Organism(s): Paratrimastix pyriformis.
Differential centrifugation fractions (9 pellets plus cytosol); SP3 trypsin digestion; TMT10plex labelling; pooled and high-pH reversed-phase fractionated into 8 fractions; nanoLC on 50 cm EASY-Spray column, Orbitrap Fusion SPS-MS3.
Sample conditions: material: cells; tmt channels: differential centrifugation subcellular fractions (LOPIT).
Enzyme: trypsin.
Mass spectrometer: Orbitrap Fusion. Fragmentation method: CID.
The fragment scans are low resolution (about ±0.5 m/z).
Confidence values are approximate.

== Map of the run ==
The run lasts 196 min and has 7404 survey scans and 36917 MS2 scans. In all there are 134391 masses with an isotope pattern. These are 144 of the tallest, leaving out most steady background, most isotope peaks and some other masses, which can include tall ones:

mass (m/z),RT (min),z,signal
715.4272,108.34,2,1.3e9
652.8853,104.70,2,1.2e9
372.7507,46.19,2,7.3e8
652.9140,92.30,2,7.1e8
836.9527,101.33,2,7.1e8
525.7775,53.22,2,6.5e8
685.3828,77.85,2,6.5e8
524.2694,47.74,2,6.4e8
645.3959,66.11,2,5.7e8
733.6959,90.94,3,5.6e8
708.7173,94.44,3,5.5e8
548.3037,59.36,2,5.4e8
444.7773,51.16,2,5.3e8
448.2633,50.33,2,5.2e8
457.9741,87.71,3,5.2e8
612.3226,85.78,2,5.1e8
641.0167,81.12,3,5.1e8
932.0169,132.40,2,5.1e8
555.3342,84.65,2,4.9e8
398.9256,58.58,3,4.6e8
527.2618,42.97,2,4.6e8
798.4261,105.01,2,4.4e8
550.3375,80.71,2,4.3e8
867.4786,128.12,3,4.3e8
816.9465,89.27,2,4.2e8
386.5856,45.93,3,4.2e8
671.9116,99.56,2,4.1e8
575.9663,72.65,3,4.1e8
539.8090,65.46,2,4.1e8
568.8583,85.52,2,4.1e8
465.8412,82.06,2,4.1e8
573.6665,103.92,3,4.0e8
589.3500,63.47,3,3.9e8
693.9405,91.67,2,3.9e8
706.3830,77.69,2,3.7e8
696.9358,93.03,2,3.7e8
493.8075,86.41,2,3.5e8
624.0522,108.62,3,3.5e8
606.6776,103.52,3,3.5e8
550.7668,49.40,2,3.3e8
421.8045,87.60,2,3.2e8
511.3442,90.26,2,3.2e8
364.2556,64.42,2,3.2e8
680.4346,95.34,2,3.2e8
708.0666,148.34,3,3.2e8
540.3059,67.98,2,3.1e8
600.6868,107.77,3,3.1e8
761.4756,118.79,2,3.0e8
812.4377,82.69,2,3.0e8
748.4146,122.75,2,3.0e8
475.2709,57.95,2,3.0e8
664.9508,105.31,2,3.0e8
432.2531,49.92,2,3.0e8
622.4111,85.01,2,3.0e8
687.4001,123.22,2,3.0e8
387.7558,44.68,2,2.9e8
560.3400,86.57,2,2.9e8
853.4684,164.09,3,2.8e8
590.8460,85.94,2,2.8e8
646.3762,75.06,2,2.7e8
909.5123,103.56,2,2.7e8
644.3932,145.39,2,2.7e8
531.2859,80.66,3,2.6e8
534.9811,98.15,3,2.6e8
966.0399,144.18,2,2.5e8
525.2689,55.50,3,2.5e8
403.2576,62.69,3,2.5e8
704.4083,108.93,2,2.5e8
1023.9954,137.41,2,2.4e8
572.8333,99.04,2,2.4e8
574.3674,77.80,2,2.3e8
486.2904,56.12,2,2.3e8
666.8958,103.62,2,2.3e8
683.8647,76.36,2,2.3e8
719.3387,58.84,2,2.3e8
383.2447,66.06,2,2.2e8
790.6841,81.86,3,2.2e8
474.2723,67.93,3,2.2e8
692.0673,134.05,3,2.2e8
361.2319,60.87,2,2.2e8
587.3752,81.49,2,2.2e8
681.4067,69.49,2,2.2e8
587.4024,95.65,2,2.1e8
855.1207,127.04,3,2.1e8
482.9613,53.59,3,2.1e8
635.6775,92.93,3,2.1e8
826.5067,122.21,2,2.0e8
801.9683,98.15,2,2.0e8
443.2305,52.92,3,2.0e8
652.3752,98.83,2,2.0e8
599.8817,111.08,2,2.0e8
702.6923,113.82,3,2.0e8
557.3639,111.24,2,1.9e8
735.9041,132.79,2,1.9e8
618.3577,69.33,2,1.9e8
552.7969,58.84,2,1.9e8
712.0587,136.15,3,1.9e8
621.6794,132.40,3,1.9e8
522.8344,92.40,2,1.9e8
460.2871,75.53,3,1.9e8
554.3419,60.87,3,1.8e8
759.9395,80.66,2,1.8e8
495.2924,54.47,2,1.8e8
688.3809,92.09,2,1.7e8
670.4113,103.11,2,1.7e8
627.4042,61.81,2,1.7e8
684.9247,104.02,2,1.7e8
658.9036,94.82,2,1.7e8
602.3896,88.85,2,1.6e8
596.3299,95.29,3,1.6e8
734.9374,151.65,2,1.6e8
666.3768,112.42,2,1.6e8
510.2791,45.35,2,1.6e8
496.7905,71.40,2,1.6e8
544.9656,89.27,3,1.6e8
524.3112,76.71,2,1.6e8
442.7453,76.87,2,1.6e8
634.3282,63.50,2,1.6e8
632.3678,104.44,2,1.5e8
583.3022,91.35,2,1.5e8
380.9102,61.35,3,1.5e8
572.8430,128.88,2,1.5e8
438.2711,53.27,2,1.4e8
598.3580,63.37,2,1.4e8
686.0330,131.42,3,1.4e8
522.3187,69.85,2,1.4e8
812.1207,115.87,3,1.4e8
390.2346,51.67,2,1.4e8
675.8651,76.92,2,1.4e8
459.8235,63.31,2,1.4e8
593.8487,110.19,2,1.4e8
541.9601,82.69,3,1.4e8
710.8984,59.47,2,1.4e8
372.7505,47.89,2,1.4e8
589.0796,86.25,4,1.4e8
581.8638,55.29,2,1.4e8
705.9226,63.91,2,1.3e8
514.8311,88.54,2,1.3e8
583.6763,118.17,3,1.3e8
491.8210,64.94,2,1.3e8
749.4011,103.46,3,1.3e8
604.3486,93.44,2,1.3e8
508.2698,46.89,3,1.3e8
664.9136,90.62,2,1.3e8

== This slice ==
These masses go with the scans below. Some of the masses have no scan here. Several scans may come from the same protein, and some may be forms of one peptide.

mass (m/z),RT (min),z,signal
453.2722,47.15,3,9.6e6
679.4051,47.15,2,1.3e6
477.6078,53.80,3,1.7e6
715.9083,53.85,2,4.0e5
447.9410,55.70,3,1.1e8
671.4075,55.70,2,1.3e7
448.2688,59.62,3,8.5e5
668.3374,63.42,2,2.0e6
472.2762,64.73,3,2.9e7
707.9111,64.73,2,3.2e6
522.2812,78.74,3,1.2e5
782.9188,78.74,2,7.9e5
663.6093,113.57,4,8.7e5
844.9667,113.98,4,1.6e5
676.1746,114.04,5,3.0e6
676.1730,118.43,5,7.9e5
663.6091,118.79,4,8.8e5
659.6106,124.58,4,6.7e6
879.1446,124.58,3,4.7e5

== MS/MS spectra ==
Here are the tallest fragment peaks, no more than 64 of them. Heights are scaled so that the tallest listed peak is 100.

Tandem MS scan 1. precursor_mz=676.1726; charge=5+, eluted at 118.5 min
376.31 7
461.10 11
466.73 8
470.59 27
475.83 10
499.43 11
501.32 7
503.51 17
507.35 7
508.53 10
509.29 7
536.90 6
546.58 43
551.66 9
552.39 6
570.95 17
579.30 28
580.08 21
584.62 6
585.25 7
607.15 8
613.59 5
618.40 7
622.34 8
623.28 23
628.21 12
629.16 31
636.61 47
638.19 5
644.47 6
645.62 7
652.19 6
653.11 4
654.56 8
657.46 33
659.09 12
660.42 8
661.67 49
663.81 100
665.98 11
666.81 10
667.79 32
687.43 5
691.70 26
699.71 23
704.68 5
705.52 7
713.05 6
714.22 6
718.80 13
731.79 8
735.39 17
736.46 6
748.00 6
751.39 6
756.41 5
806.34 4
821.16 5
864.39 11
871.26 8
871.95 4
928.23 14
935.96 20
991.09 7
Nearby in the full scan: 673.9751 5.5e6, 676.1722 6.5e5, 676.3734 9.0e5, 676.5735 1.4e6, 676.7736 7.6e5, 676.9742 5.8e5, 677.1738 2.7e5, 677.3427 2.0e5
Possible sequences:
1. [TMT6plex]-AEK[TMT6plex]PAANMHVEVM[Oxidation]IPVLAHEVEMK[TMT6plex] (0.55)
2. [TMT6plex]-AEK[TMT6plex]PAANM[Oxidation]HVEVMIPVLAHEVEMK[TMT6plex] (0.45)
The fragments leave the site open.
Protein: Pyruvate, phosphate dikinase (PPDK, A0SNX6)
Identified fragments, taking the likeliest candidate: 636.61 -> b8(2+) or y3, 657.46 -> y15(3+), 935.96 -> y14(2+), 570.95 -> b7(2+), 735.39 -> y4, 864.39 -> y5, 871.26 -> y13(2+), 507.35 -> y2, 376.31 -> y1, 736.46 -> y4 isotope

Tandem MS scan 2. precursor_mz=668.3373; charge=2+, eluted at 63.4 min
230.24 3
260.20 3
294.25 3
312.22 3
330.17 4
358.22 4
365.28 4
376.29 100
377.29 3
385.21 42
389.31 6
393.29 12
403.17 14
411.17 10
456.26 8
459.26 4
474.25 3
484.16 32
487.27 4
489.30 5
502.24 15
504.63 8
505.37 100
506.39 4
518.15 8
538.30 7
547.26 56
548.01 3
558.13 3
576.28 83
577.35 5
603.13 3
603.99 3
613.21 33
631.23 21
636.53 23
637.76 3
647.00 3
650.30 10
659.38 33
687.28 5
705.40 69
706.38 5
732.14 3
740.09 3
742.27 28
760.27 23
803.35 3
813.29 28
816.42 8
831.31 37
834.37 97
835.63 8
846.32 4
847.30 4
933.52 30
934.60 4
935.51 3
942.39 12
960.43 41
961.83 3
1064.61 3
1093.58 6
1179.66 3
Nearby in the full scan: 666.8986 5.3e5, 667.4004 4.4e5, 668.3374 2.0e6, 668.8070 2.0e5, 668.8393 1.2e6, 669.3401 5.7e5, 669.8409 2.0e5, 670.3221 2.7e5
Possible sequences:
1. ELC[Carbamidomethyl]VEEAEK[TMT6plex] (0.99)
Protein: Pyruvate, phosphate dikinase (PPDK, A0SNX6)
Identified fragments: 505.37 -> y2, 376.29 -> y1, 834.37 -> y5, 576.28 -> y3, 705.40 -> y4, 547.26 -> y7(2+), 385.21 -> b3-H2O, 960.43 -> b8, 831.31 -> b7, 613.21 -> b5-H2O, 659.38 -> p-H2O(2+), 484.16 -> b4-H2O, 933.52 -> y6, 742.27 -> b6-H2O, 813.29 -> b7-H2O, 760.27 -> b6, 631.23 -> b5, 502.24 -> b4, 403.17 -> b3, 942.39 -> b8-H2O, 816.42 -> y5-H2O, 1093.58 -> y7, 577.35 -> y3 isotope, 706.38 -> y4 isotope, 487.27 -> y2-H2O, 358.22 -> y1-H2O, 506.39 -> y2 isotope, 934.60 -> y6 isotope, 603.99 -> y8(2+), 474.25 -> a4, 803.35 -> a7, 377.29 -> y1 isotope

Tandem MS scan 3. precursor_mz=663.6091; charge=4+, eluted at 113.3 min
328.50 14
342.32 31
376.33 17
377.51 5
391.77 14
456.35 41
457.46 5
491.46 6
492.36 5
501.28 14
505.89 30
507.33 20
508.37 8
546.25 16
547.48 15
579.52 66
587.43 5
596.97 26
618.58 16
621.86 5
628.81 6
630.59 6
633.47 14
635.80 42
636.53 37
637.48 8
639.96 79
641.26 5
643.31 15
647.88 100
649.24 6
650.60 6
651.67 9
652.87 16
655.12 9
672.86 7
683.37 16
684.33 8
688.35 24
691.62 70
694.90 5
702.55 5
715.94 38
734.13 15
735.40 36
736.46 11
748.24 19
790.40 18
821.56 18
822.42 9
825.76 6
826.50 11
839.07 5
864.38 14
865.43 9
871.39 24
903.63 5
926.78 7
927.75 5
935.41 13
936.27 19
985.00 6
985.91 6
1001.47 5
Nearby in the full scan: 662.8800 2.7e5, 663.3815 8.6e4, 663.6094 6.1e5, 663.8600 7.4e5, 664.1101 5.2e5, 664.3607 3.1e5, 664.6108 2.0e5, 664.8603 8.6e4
Possible sequences:
1. [TMT6plex]-ANMHVEVM[Oxidation]IPVLAHEVEMK[TMT6plex] (0.99)
Protein: Pyruvate, phosphate dikinase (PPDK, A0SNX6)
Identified fragments: 639.96 -> b15(3+), 691.62 -> y10(2+), 579.52 -> b8(2+), 635.80 -> b9(2+), 456.35 -> b6(2+), 715.94 -> b17(3+), 735.40 -> y4, 342.32 -> b4(2+), 505.89 -> b7(2+), 596.97 -> b14(3+), 507.33 -> y2, 748.24 -> y11(2+), 790.40 -> b12(2+), 821.56 -> y12(2+), 376.33 -> y1, 683.37 -> b4, 546.25 -> b3, 734.13 -> b11(2+), 391.77 -> b5(2+), 864.38 -> y5, 501.28 -> y6(2+), 935.41 -> y14(2+), 736.46 -> y4 isotope, 865.43 -> y5 isotope, 508.37 -> y2 isotope, 985.00 -> y15(2+), 377.51 -> y1 isotope, 1001.47 -> y6

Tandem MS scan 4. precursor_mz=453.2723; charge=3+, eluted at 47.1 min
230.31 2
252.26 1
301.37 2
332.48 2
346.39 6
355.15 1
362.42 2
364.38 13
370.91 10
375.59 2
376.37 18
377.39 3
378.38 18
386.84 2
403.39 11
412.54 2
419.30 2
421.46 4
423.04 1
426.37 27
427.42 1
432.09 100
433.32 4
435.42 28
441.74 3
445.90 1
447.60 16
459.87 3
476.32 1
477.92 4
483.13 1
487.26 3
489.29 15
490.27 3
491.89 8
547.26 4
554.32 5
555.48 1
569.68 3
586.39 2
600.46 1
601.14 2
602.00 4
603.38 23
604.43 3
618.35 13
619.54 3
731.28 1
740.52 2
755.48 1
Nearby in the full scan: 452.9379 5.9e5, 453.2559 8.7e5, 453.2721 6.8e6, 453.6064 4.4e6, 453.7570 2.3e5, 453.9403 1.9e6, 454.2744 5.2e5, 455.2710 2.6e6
Possible sequences:
1. [TMT6plex]-VM[Oxidation]AAHNIK[TMT6plex] (0.99)
Protein: Pyruvate, phosphate dikinase (PPDK, A0SNX6)
Identified fragments: 435.42 -> b6(2+), 426.37 -> b6-H2O(2+), 603.38 -> y3, 378.38 -> b5(2+), 376.37 -> y1, 447.60 -> p-H2O(3+), 489.29 -> y2, 618.35 -> b4, 370.91 -> y4(2+), 491.89 -> b7(2+), 547.26 -> b3, 619.54 -> b4 isotope, 490.27 -> y2 isotope, 604.43 -> y3 isotope, 377.39 -> y1 isotope, 441.74 -> y6(2+)

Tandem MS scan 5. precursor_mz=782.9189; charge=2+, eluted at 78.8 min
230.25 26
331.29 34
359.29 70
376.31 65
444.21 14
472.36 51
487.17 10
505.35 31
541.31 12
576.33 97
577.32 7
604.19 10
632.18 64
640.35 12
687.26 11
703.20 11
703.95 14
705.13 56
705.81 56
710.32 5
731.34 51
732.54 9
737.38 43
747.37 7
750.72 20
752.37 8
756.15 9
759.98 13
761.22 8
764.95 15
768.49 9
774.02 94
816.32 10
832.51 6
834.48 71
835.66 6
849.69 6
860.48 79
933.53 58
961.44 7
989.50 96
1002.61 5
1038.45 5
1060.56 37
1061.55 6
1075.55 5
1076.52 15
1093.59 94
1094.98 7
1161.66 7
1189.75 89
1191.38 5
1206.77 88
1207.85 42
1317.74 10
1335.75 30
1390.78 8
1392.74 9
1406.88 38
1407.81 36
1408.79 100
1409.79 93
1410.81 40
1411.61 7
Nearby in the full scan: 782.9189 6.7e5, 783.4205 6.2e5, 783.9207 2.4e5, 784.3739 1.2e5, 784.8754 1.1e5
Relative to scan 2, this peptide measures about 229.16 Da heavier. The peaks in common include that scan's y1, y2, y3, y5, y6 and y7. Moved by the same mass: scan 2's b4 to 731.34, b5 to 860.48, b6 to 989.50, b7 to 1060.56, b8 to 1189.75.
Possible sequences:
1. [TMT6plex]-ELC[Carbamidomethyl]VEEAEK[TMT6plex] (0.99)
Protein: Pyruvate, phosphate dikinase (PPDK, A0SNX6)
Identified fragments: 576.33 -> y3, 989.50 -> b6, 1093.59 -> y7, 774.02 -> p-H2O(2+), 1189.75 -> b8, 1206.77 -> y8, 860.48 -> b5, 834.48 -> y5, 359.29 -> b1, 376.31 -> y1, 933.53 -> y6, 472.36 -> b2, 731.34 -> b4, 1207.85 -> y8 isotope, 1060.56 -> b7, 331.29 -> a1, 505.35 -> y2, 1076.52 -> y7-NH3, 444.21 -> a2, 604.19 -> y8(2+) or a3, 732.54 -> b4 isotope, 577.32 -> y3 isotope, 961.44 -> a6, 1161.66 -> a8, 832.51 -> a5, 835.66 -> y5 isotope, 1061.55 -> b7 isotope, 1075.55 -> y7-H2O

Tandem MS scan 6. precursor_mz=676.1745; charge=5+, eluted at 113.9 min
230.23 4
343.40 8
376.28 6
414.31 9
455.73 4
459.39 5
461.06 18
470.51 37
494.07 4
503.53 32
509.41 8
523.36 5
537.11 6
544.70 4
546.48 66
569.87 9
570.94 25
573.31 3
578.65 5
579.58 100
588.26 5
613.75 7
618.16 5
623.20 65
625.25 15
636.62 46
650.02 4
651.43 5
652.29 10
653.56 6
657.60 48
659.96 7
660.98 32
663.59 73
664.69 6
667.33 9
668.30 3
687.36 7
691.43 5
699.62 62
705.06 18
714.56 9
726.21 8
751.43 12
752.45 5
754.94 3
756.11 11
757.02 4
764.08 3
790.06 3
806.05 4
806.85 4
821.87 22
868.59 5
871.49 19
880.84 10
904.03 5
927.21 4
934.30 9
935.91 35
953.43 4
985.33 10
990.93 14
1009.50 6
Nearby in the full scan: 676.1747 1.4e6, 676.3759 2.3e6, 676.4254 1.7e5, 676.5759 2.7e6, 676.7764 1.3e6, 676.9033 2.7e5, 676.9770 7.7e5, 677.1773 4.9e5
Relative to scan 3, the neutral mass is about 725.43 Da heavier. The peaks in common include that scan's y12(2+), y14(2+) and y15(2+). Moved by the same mass, divided by the ion's charge: that scan's b4(2+) to 705.06 (b9(2+) here), b7(2+) to 868.59 (b12(2+) here).
Possible sequences:
1. [TMT6plex]-AEK[TMT6plex]PAANMHVEVMIPVLAHEVEM[Oxidation]K[TMT6plex] (0.99)
Protein: Pyruvate, phosphate dikinase (PPDK, A0SNX6)
Identified fragments: 579.58 -> b12(3+), 623.20 -> b13(3+), 699.62 -> y10(2+), 636.62 -> b8(2+), 935.91 -> y14(2+), 660.98 -> b14(3+), 570.94 -> b7(2+), 821.87 -> y12(2+), 705.06 -> b9(2+), 990.93 -> b14(2+), 751.43 -> y4, 756.11 -> y11(2+), 985.33 -> y15(2+), 652.29 -> y3, 934.30 -> b13(2+), 752.45 -> y4 isotope, 868.59 -> b12(2+), 523.36 -> y2

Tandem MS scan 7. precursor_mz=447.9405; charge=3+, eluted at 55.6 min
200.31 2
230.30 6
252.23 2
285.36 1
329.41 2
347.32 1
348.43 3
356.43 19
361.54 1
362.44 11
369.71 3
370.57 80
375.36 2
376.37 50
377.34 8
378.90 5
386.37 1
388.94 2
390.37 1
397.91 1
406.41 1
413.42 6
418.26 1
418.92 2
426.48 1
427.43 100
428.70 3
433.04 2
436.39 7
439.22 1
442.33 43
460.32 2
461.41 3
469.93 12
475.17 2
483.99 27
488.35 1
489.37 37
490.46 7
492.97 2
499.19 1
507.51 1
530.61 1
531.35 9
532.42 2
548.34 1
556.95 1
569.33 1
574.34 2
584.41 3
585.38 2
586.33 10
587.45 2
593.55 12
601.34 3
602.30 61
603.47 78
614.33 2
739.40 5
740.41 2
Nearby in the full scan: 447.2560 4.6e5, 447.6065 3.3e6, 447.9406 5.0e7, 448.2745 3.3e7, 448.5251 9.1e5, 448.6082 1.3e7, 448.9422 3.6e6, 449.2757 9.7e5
Relative to scan 4, this peptide measures about 16.00 Da lighter. The peaks in common include scan 4's y1, y2 and y3. Moved by the same mass, divided by the ion's charge: that scan's b3 to 531.35, b4 to 602.30, b6(2+) to 427.43, b7(2+) to 483.99.
Possible sequences:
1. [TMT6plex]-VMAAHNIK[TMT6plex] (0.99)
Protein: Pyruvate, phosphate dikinase (PPDK, A0SNX6)
Identified fragments: 427.43 -> b6(2+), 370.57 -> b5(2+) or y4(2+), 603.47 -> y3, 602.30 -> b4, 376.37 -> y1, 489.37 -> y2, 483.99 -> b7(2+), 362.44 -> y4-NH3(2+), 586.33 -> y3-NH3, 531.35 -> b3, 377.34 -> y1 isotope, 490.46 -> y2 isotope, 739.40 -> b5, 584.41 -> b4-H2O, 587.45 -> y3-NH3 isotope, 460.32 -> b2, 532.42 -> b3 isotope

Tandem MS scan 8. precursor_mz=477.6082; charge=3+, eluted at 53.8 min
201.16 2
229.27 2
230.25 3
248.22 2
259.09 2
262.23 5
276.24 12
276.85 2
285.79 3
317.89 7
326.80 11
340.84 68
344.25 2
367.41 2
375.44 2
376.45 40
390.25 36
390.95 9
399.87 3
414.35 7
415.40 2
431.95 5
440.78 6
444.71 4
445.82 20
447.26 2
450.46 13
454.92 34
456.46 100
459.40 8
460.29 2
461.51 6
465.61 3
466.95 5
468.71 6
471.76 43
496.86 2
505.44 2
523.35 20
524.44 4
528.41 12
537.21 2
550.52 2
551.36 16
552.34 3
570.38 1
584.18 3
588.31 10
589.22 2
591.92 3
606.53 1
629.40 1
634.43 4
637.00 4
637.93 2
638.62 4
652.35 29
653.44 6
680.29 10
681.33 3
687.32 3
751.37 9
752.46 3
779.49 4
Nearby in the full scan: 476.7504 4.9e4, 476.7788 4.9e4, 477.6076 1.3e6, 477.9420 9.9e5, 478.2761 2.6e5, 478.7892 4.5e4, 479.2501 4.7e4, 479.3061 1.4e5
Against scan 6, this peptide measures about 1946.03 Da lighter. The peaks in common include scan 6's y2, y3 and y4.
Possible sequences:
1. [TMT6plex]-LAHEVEM[Oxidation]K[TMT6plex] (0.99)
Protein: Pyruvate, phosphate dikinase (PPDK, A0SNX6)
Identified fragments: 340.84 -> b4(2+), 471.76 -> p-H2O(3+), 376.45 -> y4(2+) or y1, 390.25 -> b5(2+), 454.92 -> b6(2+), 652.35 -> y3, 523.35 -> y2, 445.82 -> b6-H2O(2+), 551.36 -> b3, 276.24 -> b3(2+), 528.41 -> b7(2+), 326.80 -> y3(2+), 680.29 -> b4, 751.37 -> y4, 414.35 -> b2, 440.78 -> y5(2+), 653.44 -> y3 isotope, 779.49 -> b5, 634.43 -> y3-H2O, 524.44 -> y2 isotope, 681.33 -> b4 isotope, 552.34 -> b3 isotope, 752.46 -> y4 isotope, 415.40 -> b2 isotope

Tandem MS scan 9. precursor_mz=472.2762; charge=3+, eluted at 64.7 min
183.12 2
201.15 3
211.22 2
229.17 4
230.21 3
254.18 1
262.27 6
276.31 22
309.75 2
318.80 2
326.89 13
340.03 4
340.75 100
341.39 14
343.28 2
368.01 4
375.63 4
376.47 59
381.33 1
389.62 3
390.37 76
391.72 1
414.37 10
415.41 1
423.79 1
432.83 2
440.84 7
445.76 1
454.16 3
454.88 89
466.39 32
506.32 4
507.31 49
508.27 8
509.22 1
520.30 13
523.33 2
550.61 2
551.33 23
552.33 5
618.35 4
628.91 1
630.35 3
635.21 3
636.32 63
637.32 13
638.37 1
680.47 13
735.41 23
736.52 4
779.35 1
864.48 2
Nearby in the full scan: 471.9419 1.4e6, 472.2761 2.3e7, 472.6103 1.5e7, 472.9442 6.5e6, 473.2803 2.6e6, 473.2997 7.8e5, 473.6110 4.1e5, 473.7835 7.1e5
Against scan 8, the neutral mass is about 16.00 Da lighter. The peaks in common include scan 8's b2, b3, b3(2+), b4, b4(2+), b5(2+) and b6(2+). Shifted by that mass, divided by the ion's charge: that scan's b7(2+) to 520.30, y2 to 507.31, y3 to 636.32, y4 to 735.41, y5(2+) to 432.83.
Possible sequences:
1. [TMT6plex]-LAHEVEMK[TMT6plex] (0.99)
Protein: Pyruvate, phosphate dikinase (PPDK, A0SNX6)
Identified fragments: 340.75 -> b4(2+), 454.88 -> b6(2+), 390.37 -> b5(2+), 636.32 -> y3, 376.47 -> y1, 507.31 -> y2, 466.39 -> p-H2O(3+), 735.41 -> y4, 551.33 -> b3, 276.31 -> b3(2+), 637.32 -> y3 isotope, 520.30 -> b7(2+), 680.47 -> b4, 414.37 -> b2, 508.27 -> y2 isotope, 552.33 -> b3 isotope, 618.35 -> y3-H2O, 736.52 -> y4 isotope, 523.33 -> a3, 432.83 -> y5(2+), 864.48 -> y5, 343.28 -> b1, 415.41 -> b2 isotope

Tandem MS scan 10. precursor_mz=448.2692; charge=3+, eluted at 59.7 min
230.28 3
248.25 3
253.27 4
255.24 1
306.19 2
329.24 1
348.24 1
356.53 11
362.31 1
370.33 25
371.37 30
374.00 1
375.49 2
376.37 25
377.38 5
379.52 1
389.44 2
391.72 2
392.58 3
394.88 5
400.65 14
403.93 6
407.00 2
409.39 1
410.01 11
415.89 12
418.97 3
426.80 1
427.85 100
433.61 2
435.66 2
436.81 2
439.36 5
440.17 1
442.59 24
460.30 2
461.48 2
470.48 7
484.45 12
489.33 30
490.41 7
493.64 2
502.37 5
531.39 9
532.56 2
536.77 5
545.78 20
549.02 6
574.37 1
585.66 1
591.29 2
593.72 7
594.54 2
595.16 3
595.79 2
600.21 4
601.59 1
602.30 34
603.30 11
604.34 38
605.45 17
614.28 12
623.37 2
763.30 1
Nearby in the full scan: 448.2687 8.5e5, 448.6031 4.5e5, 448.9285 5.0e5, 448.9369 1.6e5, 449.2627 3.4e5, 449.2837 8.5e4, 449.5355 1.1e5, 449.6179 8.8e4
Compared with scan 7, the neutral mass is about 0.99 Da heavier. Shared peaks include that scan's b3, b4, b6(2+), b7(2+), y1 and y2.
Possible sequences:
1. [TMT6plex]-VMAAHN[Deamidated]IK[TMT6plex] (0.98)
Protein: Pyruvate, phosphate dikinase (PPDK, A0SNX6)
Identified fragments: 427.85 -> b6(2+), 604.34 -> y3, 602.30 -> b4, 489.33 -> y2, 371.37 -> y4(2+), 376.37 -> y1, 370.33 -> b5(2+), 605.45 -> y3 isotope, 484.45 -> b7(2+), 603.30 -> b4 isotope, 531.39 -> b3, 490.41 -> y2 isotope, 377.38 -> y1 isotope, 532.56 -> b3 isotope

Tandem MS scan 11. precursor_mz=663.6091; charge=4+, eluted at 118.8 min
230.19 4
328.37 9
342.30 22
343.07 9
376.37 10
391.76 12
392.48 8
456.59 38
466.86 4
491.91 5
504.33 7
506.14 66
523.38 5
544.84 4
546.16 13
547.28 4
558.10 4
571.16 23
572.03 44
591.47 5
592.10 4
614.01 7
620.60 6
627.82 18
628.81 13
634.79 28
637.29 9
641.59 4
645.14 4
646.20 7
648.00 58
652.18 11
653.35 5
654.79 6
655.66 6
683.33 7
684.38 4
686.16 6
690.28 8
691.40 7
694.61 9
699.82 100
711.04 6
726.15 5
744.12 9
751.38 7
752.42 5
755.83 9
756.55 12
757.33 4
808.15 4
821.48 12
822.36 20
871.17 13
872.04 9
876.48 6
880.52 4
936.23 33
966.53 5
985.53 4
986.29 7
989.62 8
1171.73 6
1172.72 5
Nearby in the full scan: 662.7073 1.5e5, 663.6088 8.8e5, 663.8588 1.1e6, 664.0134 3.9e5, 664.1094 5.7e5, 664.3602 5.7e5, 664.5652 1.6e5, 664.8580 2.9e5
The same precursor as scan 3, but 6 min later. A modification may sit on another residue here, which would move the fragments between the two sites. The peaks in common include scan 3's b3, b4, b4(2+), b5(2+), b6(2+) and y12(2+).
Possible sequences:
1. [TMT6plex]-ANMHVEVMIPVLAHEVEM[Oxidation]K[TMT6plex] (0.99)
Protein: Pyruvate, phosphate dikinase (PPDK, A0SNX6)
Identified fragments: 699.82 -> y10(2+), 506.14 -> b7(2+) or y2-NH3, 456.59 -> b6(2+), 571.16 -> b8(2+), 342.30 -> b4(2+), 627.82 -> b9(2+), 546.16 -> b3, 871.17 -> y13(2+), 821.48 -> y12(2+), 391.76 -> b5(2+), 652.18 -> y3, 376.37 -> y1 or y4(2+), 755.83 -> y11(2+), 683.33 -> b4, 751.38 -> y4, 523.38 -> y2, 653.35 -> y3 isotope, 544.84 -> y7(2+), 547.28 -> b3 isotope, 880.52 -> y5, 684.38 -> b4 isotope

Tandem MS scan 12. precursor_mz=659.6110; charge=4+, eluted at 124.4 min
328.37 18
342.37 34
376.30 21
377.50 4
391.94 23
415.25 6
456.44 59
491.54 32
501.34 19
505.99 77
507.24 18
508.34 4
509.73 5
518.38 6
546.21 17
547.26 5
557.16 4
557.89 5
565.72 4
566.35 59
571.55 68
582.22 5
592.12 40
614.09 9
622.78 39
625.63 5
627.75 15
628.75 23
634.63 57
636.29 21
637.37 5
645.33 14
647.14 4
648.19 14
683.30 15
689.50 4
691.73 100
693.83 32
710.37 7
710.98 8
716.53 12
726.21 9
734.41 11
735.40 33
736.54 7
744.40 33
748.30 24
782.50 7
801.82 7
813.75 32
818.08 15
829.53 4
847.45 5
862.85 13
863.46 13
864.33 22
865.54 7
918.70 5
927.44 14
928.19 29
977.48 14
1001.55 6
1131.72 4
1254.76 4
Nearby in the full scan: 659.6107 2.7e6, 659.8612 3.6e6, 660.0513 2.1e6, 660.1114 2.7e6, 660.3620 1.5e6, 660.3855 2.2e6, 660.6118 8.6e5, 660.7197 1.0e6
Against scan 3, this peptide measures about 15.99 Da lighter. Shared peaks include that scan's b7(2+), y1, y2, y4, y5, y6, y6(2+) and y10(2+). Shifted by that mass, divided by the ion's charge: scan 3's b8(2+) to 571.55, b9(2+) to 627.75, b11(2+) to 726.21, b15(3+) to 634.63, y12(2+) to 813.75.
Possible sequences:
1. [TMT6plex]-ANMHVEVMIPVLAHEVEMK[TMT6plex] (0.99)
Protein: Pyruvate, phosphate dikinase (PPDK, A0SNX6)
Identified fragments: 691.73 -> y10(2+), 505.99 -> b7(2+), 571.55 -> b8(2+), 456.44 -> b6(2+), 634.63 -> b15(3+), 342.37 -> b4(2+), 735.40 -> y4, 813.75 -> y12(2+), 391.94 -> b5(2+), 864.33 -> y5, 636.29 -> y3, 376.30 -> y1, 501.34 -> y6(2+), 507.24 -> y2, 546.21 -> b3, 683.30 -> b4, 818.08 -> b13(2+), 627.75 -> b9(2+), 977.48 -> y15(2+), 927.44 -> y14(2+), 863.46 -> y13(2+), 726.21 -> b11(2+), 736.54 -> y4 isotope, 415.25 -> b2, 518.38 -> a3, 1001.55 -> y6, 547.26 -> b3 isotope, 637.37 -> y3 isotope, 847.45 -> y5-NH3, 508.34 -> y2 isotope

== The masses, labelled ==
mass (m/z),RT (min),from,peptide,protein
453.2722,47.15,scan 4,[TMT6plex]-VM[Oxidation]AAHNIK[TMT6plex],PPDK
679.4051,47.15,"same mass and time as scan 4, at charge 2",[TMT6plex]-VM[Oxidation]AAHNIK[TMT6plex],PPDK
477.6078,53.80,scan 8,[TMT6plex]-LAHEVEM[Oxidation]K[TMT6plex],PPDK
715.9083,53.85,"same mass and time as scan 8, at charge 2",[TMT6plex]-LAHEVEM[Oxidation]K[TMT6plex],PPDK
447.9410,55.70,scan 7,[TMT6plex]-VMAAHNIK[TMT6plex],PPDK
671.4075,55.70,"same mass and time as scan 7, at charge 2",[TMT6plex]-VMAAHNIK[TMT6plex],PPDK
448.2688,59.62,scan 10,[TMT6plex]-VMAAHN[Deamidated]IK[TMT6plex],PPDK
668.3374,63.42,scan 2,ELC[Carbamidomethyl]VEEAEK[TMT6plex],PPDK
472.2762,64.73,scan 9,[TMT6plex]-LAHEVEMK[TMT6plex],PPDK
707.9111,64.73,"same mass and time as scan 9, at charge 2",[TMT6plex]-LAHEVEMK[TMT6plex],PPDK
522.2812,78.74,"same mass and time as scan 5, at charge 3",[TMT6plex]-ELC[Carbamidomethyl]VEEAEK[TMT6plex],PPDK
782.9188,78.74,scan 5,[TMT6plex]-ELC[Carbamidomethyl]VEEAEK[TMT6plex],PPDK
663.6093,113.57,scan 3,[TMT6plex]-ANMHVEVM[Oxidation]IPVLAHEVEMK[TMT6plex],PPDK
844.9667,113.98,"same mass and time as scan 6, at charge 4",[TMT6plex]-AEK[TMT6plex]PAANMHVEVMIPVLAHEVEM[Oxidation]K[TMT6plex],PPDK
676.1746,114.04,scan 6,[TMT6plex]-AEK[TMT6plex]PAANMHVEVMIPVLAHEVEM[Oxidation]K[TMT6plex],PPDK
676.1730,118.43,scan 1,[TMT6plex]-AEK[TMT6plex]PAANMHVEVM[Oxidation]IPVLAHEVEMK[TMT6plex] (site uncertain),PPDK
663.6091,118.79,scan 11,[TMT6plex]-ANMHVEVMIPVLAHEVEM[Oxidation]K[TMT6plex],PPDK
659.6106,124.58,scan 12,[TMT6plex]-ANMHVEVMIPVLAHEVEMK[TMT6plex],PPDK
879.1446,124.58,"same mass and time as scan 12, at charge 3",[TMT6plex]-ANMHVEVMIPVLAHEVEMK[TMT6plex],PPDK

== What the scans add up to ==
- Scans 1, 2, 3, 4, 5, 6, 7, 8, 9, 10, 11 and 12: 5 peptides of Pyruvate, phosphate dikinase (PPDK, A0SNX6). These scans cover residues 688-711 and 715-731 of its 878 residues.